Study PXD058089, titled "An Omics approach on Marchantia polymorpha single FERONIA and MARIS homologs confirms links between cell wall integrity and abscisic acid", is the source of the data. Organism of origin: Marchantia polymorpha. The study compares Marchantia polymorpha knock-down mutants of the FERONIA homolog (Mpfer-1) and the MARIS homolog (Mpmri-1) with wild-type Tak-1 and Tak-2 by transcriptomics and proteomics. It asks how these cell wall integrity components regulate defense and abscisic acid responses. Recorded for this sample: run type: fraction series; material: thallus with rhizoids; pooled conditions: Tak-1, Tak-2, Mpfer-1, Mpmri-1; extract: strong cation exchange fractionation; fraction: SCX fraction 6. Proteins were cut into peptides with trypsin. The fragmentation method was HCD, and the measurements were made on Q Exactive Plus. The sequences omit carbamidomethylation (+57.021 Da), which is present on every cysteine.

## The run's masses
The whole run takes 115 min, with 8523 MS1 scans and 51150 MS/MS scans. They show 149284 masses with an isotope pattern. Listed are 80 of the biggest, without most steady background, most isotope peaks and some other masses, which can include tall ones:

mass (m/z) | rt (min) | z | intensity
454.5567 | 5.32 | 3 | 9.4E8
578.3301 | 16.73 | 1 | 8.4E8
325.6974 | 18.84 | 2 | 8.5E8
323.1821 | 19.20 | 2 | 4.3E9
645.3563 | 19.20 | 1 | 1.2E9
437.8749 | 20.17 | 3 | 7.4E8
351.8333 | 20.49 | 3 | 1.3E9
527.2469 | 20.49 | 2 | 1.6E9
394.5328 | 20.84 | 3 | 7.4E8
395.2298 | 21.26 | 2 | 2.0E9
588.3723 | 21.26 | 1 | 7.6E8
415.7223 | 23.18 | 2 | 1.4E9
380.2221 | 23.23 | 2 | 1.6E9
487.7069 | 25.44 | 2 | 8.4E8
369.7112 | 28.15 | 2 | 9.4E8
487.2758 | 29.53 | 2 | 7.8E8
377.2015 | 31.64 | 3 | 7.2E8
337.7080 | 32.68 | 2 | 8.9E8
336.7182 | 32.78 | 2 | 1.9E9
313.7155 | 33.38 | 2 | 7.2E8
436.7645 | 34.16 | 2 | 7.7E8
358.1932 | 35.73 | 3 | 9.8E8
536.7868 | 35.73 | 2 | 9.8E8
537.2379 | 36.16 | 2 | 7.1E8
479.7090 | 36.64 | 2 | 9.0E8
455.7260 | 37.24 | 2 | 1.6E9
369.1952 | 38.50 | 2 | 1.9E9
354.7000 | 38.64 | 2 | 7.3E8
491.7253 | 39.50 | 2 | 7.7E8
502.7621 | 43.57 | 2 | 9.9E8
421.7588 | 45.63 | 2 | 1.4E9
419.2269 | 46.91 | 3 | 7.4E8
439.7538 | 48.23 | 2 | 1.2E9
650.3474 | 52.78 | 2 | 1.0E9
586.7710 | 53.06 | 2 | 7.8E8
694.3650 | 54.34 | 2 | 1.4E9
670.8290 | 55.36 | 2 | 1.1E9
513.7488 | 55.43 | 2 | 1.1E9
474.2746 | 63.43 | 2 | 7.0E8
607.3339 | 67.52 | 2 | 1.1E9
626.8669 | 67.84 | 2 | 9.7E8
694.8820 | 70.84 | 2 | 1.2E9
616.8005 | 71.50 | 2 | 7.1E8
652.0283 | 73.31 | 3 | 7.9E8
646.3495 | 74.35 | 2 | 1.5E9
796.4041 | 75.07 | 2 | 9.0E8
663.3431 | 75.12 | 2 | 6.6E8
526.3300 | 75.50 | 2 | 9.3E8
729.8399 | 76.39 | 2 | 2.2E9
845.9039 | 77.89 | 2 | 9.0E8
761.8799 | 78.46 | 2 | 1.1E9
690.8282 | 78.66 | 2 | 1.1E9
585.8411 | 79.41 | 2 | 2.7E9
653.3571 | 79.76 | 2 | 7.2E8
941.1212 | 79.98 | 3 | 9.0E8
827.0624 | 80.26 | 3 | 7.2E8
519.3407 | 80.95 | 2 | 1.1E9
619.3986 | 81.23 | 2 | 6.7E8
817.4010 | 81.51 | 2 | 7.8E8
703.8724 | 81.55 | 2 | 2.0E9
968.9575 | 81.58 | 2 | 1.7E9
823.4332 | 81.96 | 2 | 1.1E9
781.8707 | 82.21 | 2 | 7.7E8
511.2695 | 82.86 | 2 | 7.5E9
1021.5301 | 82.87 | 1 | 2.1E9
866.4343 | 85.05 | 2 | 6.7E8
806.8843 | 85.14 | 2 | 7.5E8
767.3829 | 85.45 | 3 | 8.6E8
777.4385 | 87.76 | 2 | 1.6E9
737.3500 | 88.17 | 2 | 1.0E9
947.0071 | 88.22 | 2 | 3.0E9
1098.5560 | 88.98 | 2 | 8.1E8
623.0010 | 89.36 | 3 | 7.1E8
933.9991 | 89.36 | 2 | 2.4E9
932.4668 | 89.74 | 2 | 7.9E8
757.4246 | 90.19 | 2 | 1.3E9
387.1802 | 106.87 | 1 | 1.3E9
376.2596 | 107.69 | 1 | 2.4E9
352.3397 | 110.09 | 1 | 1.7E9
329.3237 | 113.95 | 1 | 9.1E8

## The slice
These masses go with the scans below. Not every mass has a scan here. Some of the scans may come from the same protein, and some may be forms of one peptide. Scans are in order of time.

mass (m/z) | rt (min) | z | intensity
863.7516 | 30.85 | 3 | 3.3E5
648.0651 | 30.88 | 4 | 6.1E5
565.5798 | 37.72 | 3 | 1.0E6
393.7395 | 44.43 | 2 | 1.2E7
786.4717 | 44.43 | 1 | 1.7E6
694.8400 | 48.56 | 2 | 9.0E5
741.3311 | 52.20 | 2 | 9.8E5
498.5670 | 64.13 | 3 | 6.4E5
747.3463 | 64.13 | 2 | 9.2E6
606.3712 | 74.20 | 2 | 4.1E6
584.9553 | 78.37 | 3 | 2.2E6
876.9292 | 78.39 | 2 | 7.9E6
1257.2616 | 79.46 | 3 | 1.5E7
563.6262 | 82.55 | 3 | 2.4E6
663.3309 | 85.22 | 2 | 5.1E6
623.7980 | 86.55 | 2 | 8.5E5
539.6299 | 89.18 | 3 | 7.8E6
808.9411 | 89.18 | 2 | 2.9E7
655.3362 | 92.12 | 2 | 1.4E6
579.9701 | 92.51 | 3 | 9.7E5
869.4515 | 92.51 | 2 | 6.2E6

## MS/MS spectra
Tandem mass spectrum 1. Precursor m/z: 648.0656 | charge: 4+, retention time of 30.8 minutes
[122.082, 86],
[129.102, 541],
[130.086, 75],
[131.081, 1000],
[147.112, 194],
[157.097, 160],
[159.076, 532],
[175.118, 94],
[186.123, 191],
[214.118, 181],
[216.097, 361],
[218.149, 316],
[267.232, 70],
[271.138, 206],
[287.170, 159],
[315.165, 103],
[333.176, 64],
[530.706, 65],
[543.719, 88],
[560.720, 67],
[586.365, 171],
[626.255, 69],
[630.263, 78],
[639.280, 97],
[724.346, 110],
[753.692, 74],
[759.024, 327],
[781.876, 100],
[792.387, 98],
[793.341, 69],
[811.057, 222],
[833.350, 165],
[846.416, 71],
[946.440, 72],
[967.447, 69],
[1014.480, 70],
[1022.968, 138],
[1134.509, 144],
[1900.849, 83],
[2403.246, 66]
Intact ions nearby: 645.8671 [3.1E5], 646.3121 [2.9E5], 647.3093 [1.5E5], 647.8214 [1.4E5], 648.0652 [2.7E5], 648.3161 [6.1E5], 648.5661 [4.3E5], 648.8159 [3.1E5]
Best candidate: SAGVNVQNEKN[Deamidated]GKQSTLQENEDAK
Confidence: highly likely
Assignments: y1-H2O (129.102); y1-NH3 (130.086); a2 (131.081); y1 (147.112); int. GV (157.097); b2 (159.076); int. GK (186.123); int. VN (214.118); b3 (216.097); y2 (218.149); int. GVN (271.138); a4 (287.170); b4 (315.165); y3 (333.176); y13²⁺ (724.346); y20³⁺ (759.024); y14²⁺ (781.876); y22³⁺ (811.057); y7 (833.350); y8 (946.440); y17²⁺ (967.447); y18-NH3²⁺ (1022.968); y10 (1134.509)

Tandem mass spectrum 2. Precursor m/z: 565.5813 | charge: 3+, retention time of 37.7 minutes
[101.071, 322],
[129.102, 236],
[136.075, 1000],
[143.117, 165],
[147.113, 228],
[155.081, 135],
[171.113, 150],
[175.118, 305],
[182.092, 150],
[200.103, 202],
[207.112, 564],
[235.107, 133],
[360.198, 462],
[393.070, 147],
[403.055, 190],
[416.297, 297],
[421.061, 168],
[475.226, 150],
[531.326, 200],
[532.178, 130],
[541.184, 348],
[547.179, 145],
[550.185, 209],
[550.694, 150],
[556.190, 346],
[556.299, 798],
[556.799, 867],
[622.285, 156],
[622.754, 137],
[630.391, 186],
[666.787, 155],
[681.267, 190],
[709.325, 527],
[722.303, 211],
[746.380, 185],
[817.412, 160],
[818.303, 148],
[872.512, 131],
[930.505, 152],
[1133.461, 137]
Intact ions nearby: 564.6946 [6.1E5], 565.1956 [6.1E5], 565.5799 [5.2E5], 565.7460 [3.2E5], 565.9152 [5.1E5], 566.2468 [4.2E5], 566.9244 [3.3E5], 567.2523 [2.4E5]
Best candidate: AYQAQSDIHMACGDK
Confidence: highly likely
Assignments: Q immonium (101.071); y1-H2O (129.102); Y immonium (136.075); y1 (147.113); a2 (207.112); b2 (235.107); y11-NH3²⁺ (622.754); y12²⁺ (666.787); y6 (681.267); y13-NH3²⁺ (722.303); y10 (1133.461)

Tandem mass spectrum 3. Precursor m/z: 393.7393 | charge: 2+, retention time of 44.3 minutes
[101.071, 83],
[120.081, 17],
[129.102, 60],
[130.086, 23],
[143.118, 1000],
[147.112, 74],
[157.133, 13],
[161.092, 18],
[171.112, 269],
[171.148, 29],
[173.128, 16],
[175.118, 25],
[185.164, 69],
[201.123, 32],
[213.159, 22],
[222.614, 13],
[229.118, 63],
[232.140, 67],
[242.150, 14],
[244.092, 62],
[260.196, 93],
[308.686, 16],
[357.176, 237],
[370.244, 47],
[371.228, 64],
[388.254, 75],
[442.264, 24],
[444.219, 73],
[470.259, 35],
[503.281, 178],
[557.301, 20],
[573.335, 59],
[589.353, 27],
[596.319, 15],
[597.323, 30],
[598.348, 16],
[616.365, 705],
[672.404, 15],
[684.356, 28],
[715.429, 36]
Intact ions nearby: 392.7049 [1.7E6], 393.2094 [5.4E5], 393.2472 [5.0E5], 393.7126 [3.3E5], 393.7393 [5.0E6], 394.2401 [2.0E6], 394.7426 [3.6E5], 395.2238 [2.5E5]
Best candidate: AVLDQLK
Confidence: highly likely
Assignments: Q immonium (101.071); y1-H2O (129.102); y1-NH3 (130.086); a2 (143.118); y1 (147.112); b2 (171.112); int. VL-CO (185.164); int. LD-CO (201.123); int. VL (213.159); int. LD (229.118); int. QL (242.150); int. DQ (244.092); y2 (260.196); y5²⁺ (308.686); int. LDQ (357.176); y3-H2O (370.244); y3-NH3 (371.228); y3 (388.254); int. LDQL (470.259); y4 (503.281); y5-H2O (598.348); y5 (616.365); y6 (715.429)

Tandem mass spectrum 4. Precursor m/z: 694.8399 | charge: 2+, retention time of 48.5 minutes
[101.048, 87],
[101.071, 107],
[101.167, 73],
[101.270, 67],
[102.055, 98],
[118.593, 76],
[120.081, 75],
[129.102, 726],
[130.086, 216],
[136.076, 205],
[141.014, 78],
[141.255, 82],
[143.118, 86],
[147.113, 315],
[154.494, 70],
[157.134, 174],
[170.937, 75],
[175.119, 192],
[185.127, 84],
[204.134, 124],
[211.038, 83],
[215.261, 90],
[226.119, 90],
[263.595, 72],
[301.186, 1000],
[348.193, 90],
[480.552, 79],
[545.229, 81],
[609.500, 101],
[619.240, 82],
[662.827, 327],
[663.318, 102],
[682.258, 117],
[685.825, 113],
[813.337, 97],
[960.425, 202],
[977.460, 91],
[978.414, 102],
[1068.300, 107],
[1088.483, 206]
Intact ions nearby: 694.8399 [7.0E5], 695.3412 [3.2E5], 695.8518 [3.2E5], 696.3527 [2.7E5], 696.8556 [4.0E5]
Best candidate: KDEMDEVLQPGK
Confidence: highly likely
Assignments: Q immonium (101.071); E immonium (102.055); y1-H2O (129.102); y1-NH3 (130.086); y1 (147.113); y2 (204.134); b2-H2O (226.119); y3 (301.186); b5 (619.240); precursor-H2O²⁺ (685.825); b8 (960.425); b9 (1088.483)

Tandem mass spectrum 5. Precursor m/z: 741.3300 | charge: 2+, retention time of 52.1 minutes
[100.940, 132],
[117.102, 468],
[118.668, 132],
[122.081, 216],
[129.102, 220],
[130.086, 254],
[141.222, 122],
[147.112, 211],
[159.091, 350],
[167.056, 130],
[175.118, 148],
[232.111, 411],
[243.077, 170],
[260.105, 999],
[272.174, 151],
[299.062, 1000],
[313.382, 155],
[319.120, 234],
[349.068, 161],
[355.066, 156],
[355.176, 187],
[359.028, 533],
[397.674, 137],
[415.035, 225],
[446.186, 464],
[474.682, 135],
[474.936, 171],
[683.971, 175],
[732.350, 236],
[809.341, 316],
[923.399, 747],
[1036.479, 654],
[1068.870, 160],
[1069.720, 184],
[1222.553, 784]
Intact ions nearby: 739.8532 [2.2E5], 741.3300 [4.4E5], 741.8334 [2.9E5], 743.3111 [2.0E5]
Best candidate: VCWINSEESTEK
Confidence: highly likely
Assignments: y1-H2O (129.102); y1-NH3 (130.086); y1 (147.112); W immonium (159.091); a2 (232.111); b2 (260.105); b3 (446.186); y7 (809.341); y8 (923.399); y9 (1036.479); y10 (1222.553)

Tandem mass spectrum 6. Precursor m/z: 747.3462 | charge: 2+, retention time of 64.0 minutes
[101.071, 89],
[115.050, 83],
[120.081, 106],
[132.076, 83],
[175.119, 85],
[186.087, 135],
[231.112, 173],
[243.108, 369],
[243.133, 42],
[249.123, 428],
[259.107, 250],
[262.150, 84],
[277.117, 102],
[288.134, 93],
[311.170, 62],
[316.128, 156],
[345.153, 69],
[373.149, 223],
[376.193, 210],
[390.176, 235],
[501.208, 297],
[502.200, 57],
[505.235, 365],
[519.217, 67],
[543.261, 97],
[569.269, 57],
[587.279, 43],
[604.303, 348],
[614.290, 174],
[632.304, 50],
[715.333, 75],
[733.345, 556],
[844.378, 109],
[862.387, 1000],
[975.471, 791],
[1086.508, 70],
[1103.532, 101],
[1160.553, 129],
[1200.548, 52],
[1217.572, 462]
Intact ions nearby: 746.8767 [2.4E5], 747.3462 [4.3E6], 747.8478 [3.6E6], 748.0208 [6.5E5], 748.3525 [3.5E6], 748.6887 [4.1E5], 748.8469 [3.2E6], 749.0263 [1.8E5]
Best candidate: EFGGQLEEVENSR
Confidence: almost certain
Assignments: Q immonium (101.071); int. GG (115.050); F immonium (120.081); y1 (175.119); int. GQ (186.087); int. GGQ (243.108); int. LE (243.133); a2 (249.123); b2-H2O (259.107); y2 (262.150); b2 (277.117); b3-H2O (316.128); b4-H2O (373.149); y3 (376.193); int. FGGQ (390.176); b5-H2O (501.208); y4 (505.235); b5 (519.217); y9-H2O²⁺ (543.261); y5-NH3 (587.279); y5 (604.303); b6-H2O (614.290); b6 (632.304); y6-H2O (715.333); y6 (733.345); y7-H2O (844.378); y7 (862.387); y8 (975.471); y9-NH3 (1086.508); y9 (1103.532); y10 (1160.553); y11-NH3 (1200.548); y11 (1217.572)

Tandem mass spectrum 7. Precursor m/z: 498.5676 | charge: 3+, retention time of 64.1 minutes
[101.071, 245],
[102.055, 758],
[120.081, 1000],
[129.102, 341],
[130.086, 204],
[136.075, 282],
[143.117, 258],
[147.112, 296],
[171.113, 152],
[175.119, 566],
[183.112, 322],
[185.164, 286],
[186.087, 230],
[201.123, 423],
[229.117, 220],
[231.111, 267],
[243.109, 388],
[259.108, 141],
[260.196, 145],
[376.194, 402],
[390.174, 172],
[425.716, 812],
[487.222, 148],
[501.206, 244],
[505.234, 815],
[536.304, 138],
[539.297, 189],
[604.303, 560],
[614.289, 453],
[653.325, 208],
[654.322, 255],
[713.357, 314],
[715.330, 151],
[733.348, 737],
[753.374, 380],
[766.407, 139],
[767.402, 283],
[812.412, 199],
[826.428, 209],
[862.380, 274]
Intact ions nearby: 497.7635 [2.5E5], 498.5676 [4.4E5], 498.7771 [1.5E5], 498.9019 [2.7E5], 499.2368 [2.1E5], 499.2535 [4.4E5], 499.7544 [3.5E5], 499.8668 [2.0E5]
Same neutral mass as scan 6, in a different charge state and at about the same time. Shared peaks include that scan's y1, y3, y4, y5, y6 and y7.
Best candidate: EFGGQLEEVENSR
Confidence: almost certain
Assignments: Q immonium (101.071); a1 (102.055); F immonium (120.081); y1 (175.119); int. GQ (186.087); int. EV-CO (201.123); int. EV (229.117); int. GGQ (243.109); b2-H2O (259.108); y3 (376.194); int. FGGQ (390.174); y4-H2O (487.222); b5-H2O (501.206); y4 (505.234); y5 (604.303); b6-H2O (614.289); y6-H2O (715.330); y6 (733.348); y7 (862.380)

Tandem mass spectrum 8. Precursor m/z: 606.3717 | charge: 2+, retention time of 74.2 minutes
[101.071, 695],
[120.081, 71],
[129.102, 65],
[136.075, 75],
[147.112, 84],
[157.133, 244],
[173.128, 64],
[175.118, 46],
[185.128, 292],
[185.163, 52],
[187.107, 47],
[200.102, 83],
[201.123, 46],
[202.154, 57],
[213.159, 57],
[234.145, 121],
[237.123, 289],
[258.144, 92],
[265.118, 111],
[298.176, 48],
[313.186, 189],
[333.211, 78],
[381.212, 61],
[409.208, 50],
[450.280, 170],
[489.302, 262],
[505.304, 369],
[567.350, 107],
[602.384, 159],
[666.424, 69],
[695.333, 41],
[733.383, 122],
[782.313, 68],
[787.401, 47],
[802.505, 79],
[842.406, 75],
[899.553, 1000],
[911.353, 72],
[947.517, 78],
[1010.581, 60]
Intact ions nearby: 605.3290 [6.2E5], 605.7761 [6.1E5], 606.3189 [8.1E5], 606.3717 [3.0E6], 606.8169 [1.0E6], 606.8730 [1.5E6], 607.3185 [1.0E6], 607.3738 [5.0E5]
Best candidate: LAQPSLIGVVSK
Confidence: almost certain
Assignments: Q immonium (101.071); y1-H2O (129.102); y1 (147.112); a2 (157.133); int. SL-CO (173.128); b2 (185.128); int. VS (187.107); int. AQ (200.102); int. SL (201.123); y2 (234.145); int. PSL (298.176); b3 (313.186); y3 (333.211); y9²⁺ (450.280); y5 (489.302); y10-H2O²⁺ (505.304); int. PSLIGV (567.350); y6 (602.384); y8 (802.505); y9 (899.553); y10-NH3 (1010.581)

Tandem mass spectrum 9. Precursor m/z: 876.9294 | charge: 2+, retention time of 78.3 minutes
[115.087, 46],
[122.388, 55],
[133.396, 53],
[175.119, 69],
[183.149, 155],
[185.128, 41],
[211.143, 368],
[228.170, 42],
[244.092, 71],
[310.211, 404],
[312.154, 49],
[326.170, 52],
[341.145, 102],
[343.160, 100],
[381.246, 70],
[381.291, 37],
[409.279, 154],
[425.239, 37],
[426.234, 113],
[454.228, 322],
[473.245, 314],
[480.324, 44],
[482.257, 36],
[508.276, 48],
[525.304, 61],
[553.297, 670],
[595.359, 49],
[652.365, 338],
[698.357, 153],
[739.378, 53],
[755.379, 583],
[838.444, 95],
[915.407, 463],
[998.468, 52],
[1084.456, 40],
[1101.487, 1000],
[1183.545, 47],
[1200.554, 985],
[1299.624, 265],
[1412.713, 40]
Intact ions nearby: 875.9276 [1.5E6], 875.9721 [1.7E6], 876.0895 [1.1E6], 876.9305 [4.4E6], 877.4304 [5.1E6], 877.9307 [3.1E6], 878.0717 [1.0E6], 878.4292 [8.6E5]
Best candidate: AGDPLVVWCGPQPNSR
Confidence: almost certain
Assignments: y1 (175.119); int. PL-CO (183.149); int. PL (211.143); b3 (244.092); int. PLV (310.211); int. DPL (326.170); b4 (341.145); int. PLVV (409.279); int. DPLV (425.239); a5 (426.234); b5 (454.228); y4 (473.245); a6 (525.304); b6 (553.297); int. PLVVW (595.359); b7 (652.365); y6 (698.357); y7 (755.379); b8 (838.444); y8 (915.407); b9 (998.468); y9-NH3 (1084.456); y9 (1101.487); y10 (1200.554); y11 (1299.624); y12 (1412.713)

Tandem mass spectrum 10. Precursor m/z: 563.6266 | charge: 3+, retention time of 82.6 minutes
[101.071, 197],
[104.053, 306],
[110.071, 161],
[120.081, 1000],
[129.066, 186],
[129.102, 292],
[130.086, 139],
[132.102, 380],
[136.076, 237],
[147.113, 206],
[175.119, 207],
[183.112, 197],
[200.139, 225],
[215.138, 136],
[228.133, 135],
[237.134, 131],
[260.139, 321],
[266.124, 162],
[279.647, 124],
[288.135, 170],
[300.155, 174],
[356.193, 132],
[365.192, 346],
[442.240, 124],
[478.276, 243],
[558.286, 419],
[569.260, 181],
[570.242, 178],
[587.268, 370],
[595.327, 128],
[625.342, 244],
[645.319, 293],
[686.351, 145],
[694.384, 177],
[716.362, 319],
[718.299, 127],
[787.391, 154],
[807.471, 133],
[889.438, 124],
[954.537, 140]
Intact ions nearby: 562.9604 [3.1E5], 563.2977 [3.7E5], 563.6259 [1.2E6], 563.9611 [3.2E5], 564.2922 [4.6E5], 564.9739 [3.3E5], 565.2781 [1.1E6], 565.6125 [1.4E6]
Best candidate: TWDAIVLTAASPDQAK with an M+2 precursor
Confidence: highly likely
Assignments: Q immonium (101.071); y1-H2O (129.102); y1-NH3 (130.086); y1 (147.113); y2-H2O (200.139); a2 (260.139); y5²⁺ (279.647); b2 (288.135); int. DAI (300.155); y5 (558.286); y6 (645.319); b6 (686.351); y7 (716.362); y8 (787.391)

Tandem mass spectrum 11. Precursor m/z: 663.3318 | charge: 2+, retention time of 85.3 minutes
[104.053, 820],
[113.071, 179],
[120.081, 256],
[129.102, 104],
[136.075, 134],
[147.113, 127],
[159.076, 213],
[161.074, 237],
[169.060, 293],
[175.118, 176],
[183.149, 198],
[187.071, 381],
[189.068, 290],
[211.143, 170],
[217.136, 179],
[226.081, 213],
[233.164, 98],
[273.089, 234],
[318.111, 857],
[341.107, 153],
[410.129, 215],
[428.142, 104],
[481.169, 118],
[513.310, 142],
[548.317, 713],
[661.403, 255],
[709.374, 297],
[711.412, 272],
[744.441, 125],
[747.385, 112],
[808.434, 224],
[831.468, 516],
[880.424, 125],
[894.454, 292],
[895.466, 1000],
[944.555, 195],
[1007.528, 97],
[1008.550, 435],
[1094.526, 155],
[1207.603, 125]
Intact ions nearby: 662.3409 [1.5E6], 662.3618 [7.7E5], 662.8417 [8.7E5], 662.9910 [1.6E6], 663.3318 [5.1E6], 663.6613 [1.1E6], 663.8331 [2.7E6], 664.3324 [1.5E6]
Best candidate: DAMLSM[Oxidation]LPYLR
Confidence: almost certain
Assignments: M immonium (104.053); Y immonium (136.075); a2 (159.076); b2-H2O (169.060); y1 (175.118); int. LP-CO (183.149); b2 (187.071); int. LP (211.143); b3 (318.111); y4 (548.317); y5 (661.403); y6-CH4SO (744.441); y6 (808.434); y7-CH4SO (831.468); y7 (895.466); y8-CH4SO (944.555); y8 (1008.550)

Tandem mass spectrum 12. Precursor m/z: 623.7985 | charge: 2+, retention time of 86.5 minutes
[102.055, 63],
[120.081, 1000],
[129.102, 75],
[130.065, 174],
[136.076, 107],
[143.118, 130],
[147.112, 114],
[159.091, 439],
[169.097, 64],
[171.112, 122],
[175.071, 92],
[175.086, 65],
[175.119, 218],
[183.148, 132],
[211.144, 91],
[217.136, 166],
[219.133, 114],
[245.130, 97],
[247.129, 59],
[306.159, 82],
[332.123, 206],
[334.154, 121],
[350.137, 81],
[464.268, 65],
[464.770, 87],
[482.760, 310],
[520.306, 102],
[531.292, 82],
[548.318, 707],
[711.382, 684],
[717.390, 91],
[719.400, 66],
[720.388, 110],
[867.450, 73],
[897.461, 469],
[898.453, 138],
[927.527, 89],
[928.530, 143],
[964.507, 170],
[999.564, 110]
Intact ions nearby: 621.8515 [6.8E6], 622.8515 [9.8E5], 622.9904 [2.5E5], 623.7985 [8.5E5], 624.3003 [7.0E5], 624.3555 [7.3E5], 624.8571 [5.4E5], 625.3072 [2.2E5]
Best candidate: DSFWYPYIR
Confidence: almost certain
Assignments: F immonium (120.081); Y immonium (136.076); W immonium (159.091); a2 (175.071); y1 (175.119); int. FW-CO (306.159); b3-H2O (332.123); int. FW (334.154); b3 (350.137); y4-NH3 (531.292); y4 (548.318); y5 (711.382); y6 (897.461)

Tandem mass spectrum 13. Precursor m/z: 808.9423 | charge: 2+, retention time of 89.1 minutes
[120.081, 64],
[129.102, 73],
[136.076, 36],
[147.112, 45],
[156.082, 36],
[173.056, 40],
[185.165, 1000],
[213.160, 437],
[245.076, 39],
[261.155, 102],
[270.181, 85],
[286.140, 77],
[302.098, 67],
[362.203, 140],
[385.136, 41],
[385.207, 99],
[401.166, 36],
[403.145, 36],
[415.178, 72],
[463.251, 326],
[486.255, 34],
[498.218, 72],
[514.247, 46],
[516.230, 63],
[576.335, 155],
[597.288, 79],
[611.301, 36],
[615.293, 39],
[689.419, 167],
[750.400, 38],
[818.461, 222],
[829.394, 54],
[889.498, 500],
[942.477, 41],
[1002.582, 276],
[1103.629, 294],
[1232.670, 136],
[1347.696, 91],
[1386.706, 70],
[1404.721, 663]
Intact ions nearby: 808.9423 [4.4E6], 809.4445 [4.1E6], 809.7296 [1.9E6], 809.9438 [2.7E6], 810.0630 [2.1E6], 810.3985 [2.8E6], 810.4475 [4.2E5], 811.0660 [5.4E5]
Best candidate: VLGDETLAELLTTNK
Confidence: almost certain
Assignments: y1-H2O (129.102); y1 (147.112); int. GD (173.056); a2 (185.165); b2 (213.160); int. DE (245.076); y2 (261.155); b3 (270.181); int. LGD (286.140); int. GDE (302.098); y3 (362.203); b4 (385.207); int. GDET (403.145); y4 (463.251); a5 (486.255); b5 (514.247); y5 (576.335); b6-H2O (597.288); b6 (615.293); y6 (689.419); y14-H2O²⁺ (750.400); y7 (818.461); y8 (889.498); y9 (1002.582); y10 (1103.629); y11 (1232.670); y12 (1347.696); y13-H2O (1386.706); y13 (1404.721)

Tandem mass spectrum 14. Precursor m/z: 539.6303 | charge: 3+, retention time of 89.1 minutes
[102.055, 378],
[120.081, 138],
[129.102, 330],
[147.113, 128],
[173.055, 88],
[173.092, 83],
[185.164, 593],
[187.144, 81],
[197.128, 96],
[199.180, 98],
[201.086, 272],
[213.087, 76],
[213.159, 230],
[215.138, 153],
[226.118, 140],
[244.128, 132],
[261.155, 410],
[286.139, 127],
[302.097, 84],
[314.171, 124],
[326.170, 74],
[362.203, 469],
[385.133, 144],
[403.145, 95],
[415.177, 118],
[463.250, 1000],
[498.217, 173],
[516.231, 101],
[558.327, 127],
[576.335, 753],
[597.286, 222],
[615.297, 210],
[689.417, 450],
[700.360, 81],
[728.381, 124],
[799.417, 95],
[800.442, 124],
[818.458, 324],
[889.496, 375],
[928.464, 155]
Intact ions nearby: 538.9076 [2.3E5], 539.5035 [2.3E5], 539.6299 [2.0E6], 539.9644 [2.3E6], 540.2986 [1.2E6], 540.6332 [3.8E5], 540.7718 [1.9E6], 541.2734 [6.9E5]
The same neutral mass as scan 13, at another charge and at about the same time. Recurring here: scan 13's y1, y2, y3, y4, y5, y6, y7 and y8.
Best candidate: VLGDETLAELLTTNK
Confidence: almost certain
Assignments: E immonium (102.055); y1-H2O (129.102); y1 (147.113); int. GD (173.055); y3-NH3²⁺ (173.092); a2 (185.164); int. TL-CO (187.144); int. TL-H2O (197.128); int. AE (201.086); b2 (213.159); int. TL (215.138); y2-NH3 (244.128); y2 (261.155); int. LGD (286.139); int. GDE (302.097); int. LAE (314.171); y3 (362.203); int. GDET (403.145); y4 (463.250); y5-H2O (558.327); y5 (576.335); b6-H2O (597.286); b6 (615.297); y6 (689.417); b7 (728.381); b8 (799.417); y7-H2O (800.442); y7 (818.458); y8 (889.496); b9 (928.464)

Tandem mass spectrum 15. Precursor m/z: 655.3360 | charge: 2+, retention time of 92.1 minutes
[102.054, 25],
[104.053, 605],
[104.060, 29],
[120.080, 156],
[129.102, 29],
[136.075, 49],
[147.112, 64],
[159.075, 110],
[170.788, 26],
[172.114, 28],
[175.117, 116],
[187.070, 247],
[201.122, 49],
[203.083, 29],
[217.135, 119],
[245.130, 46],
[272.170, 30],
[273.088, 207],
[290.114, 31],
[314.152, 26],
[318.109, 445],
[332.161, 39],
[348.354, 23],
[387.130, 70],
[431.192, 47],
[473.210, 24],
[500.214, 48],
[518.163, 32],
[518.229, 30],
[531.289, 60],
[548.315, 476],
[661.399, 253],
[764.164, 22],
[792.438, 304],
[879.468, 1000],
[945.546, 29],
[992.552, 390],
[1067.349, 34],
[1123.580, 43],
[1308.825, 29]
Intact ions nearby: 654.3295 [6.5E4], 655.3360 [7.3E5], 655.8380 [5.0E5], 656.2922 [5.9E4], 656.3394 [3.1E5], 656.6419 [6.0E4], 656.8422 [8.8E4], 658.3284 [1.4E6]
Against scan 11, the neutral mass is about 15.99 Da lighter. Recurring here: that scan's b2, b3, y1, y4 and y5. Moved by the same mass: scan 11's y6 to 792.438, y7 to 879.468, y8 to 992.552.
Best candidate: DAMLSMLPYLR
Confidence: almost certain
Assignments: M immonium (104.053); Y immonium (136.075); a2 (159.075); y1 (175.117); b2 (187.070); int. LS (201.122); int. AM (203.083); int. ML-CO (217.135); int. ML (245.130); a3 (290.114); int. MLS-H2O (314.152); b3 (318.109); int. MLS (332.161); b4 (431.192); b5-H2O (500.214); b5 (518.229); y4-NH3 (531.289); y4 (548.315); y5 (661.399); y6 (792.438); y7 (879.468); y8 (992.552)

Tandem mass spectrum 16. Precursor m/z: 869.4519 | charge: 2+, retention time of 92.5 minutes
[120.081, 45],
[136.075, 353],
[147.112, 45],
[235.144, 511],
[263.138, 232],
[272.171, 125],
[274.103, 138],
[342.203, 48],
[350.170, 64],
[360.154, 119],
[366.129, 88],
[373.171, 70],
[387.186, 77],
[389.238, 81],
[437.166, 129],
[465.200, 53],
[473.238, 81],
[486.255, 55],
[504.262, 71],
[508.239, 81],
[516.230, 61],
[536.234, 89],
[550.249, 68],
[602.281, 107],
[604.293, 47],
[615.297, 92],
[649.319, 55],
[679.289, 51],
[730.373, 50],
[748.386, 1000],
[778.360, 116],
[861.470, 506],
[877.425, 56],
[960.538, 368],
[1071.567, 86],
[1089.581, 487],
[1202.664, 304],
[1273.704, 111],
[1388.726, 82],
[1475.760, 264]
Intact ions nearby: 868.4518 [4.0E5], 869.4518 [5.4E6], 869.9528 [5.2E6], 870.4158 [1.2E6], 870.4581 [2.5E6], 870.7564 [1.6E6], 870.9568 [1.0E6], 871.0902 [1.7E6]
Best candidate: VYSDALEVLPFDLEK
Confidence: almost certain
Assignments: F immonium (120.081); Y immonium (136.075); y1 (147.112); a2 (235.144); b2 (263.138); int. SDA (274.103); int. LEV (342.203); b3 (350.170); int. PFD (360.154); int. YSD (366.129); int. SDAL (387.186); y3 (389.238); int. YSDA (437.166); b4 (465.200); int. LPFD (473.238); y4-H2O (486.255); y4 (504.262); a5 (508.239); b5 (536.234); int. PFDLE (602.281); b6 (649.319); y6-H2O (730.373); y6 (748.386); b7 (778.360); y7 (861.470); b8 (877.425); y8 (960.538); y9-H2O (1071.567); y9 (1089.581); y10 (1202.664); y11 (1273.704); y12 (1388.726); y13 (1475.760)

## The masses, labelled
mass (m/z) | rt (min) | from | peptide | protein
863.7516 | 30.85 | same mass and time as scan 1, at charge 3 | SAGVNVQNEKN[Deamidated]GKQSTLQENEDAK | Rubisco LSMT substrate-binding domain-containing protein (A0A176WC59)
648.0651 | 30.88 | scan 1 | SAGVNVQNEKN[Deamidated]GKQSTLQENEDAK | Rubisco LSMT substrate-binding domain-containing protein (A0A176WC59)
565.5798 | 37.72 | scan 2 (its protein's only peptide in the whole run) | AYQAQSDIHMACGDK | L-fucokinase domain-containing protein (A0A176W533) (rests on one peptide)
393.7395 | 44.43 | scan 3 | AVLDQLK | Rubisco LSMT substrate-binding domain-containing protein (A0A176WC59)
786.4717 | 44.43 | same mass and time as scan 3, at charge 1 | AVLDQLK | Rubisco LSMT substrate-binding domain-containing protein (A0A176WC59)
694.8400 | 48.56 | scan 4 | KDEMDEVLQPGK | RING-type domain-containing protein (A0AAF6AWR9)
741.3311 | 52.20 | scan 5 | VCWINSEESTEK | Uncharacterized protein (A0AAF6B381)
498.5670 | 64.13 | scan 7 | EFGGQLEEVENSR | RING-type domain-containing protein (A0AAF6AWR9)
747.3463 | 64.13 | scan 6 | EFGGQLEEVENSR | RING-type domain-containing protein (A0AAF6AWR9)
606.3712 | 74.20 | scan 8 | LAQPSLIGVVSK | Uncharacterized protein (A0AAF6B381)
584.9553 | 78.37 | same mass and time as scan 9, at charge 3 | AGDPLVVWCGPQPNSR | Rubisco LSMT substrate-binding domain-containing protein (A0A176WC59)
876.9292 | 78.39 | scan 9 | AGDPLVVWCGPQPNSR | Rubisco LSMT substrate-binding domain-containing protein (A0A176WC59)
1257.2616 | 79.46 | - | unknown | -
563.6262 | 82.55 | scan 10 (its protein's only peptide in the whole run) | TWDAIVLTAASPDQAK with an M+2 precursor | L-fucokinase domain-containing protein (A0A176W533) (rests on one peptide)
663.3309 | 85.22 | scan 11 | DAMLSM[Oxidation]LPYLR | Rubisco LSMT substrate-binding domain-containing protein (A0A176WC59)
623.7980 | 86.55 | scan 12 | DSFWYPYIR | Rubisco LSMT substrate-binding domain-containing protein (A0A176WC59)
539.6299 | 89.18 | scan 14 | VLGDETLAELLTTNK | Rubisco LSMT substrate-binding domain-containing protein (A0A176WC59)
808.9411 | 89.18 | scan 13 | VLGDETLAELLTTNK | Rubisco LSMT substrate-binding domain-containing protein (A0A176WC59)
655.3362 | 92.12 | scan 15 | DAMLSMLPYLR | Rubisco LSMT substrate-binding domain-containing protein (A0A176WC59)
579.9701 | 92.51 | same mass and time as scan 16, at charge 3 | VYSDALEVLPFDLEK | RING-type domain-containing protein (A0AAF6AWR9)
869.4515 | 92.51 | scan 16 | VYSDALEVLPFDLEK | RING-type domain-containing protein (A0AAF6AWR9)

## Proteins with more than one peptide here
- Scans 1, 3, 9, 11, 12, 13, 14 and 15: 6 peptides of Rubisco LSMT substrate-binding domain-containing protein (AXG93_4876s1110, A0A176WC59). These scans cover residues 84-107, 169-183, 203-211, 350-365, 422-432 and 464-470 of its 545 residues.
- Scans 2 and 10: 2 peptides of L-fucokinase domain-containing protein (AXG93_638s1250, A0A176W533). These scans cover residues 49-64 and 658-672 of its 1068 residues.
- Scans 4, 6, 7 and 16: 3 peptides of RING-type domain-containing protein (Mp_3g02630, A0AAF6AWR9). These scans cover residues 45-59, 171-183 and 268-279 of its 486 residues.
- Scans 5 and 8: 2 peptides of Uncharacterized protein (Mp_3g21400, A0AAF6B381). These scans cover residues 21-32 and 66-77 of its 218 residues.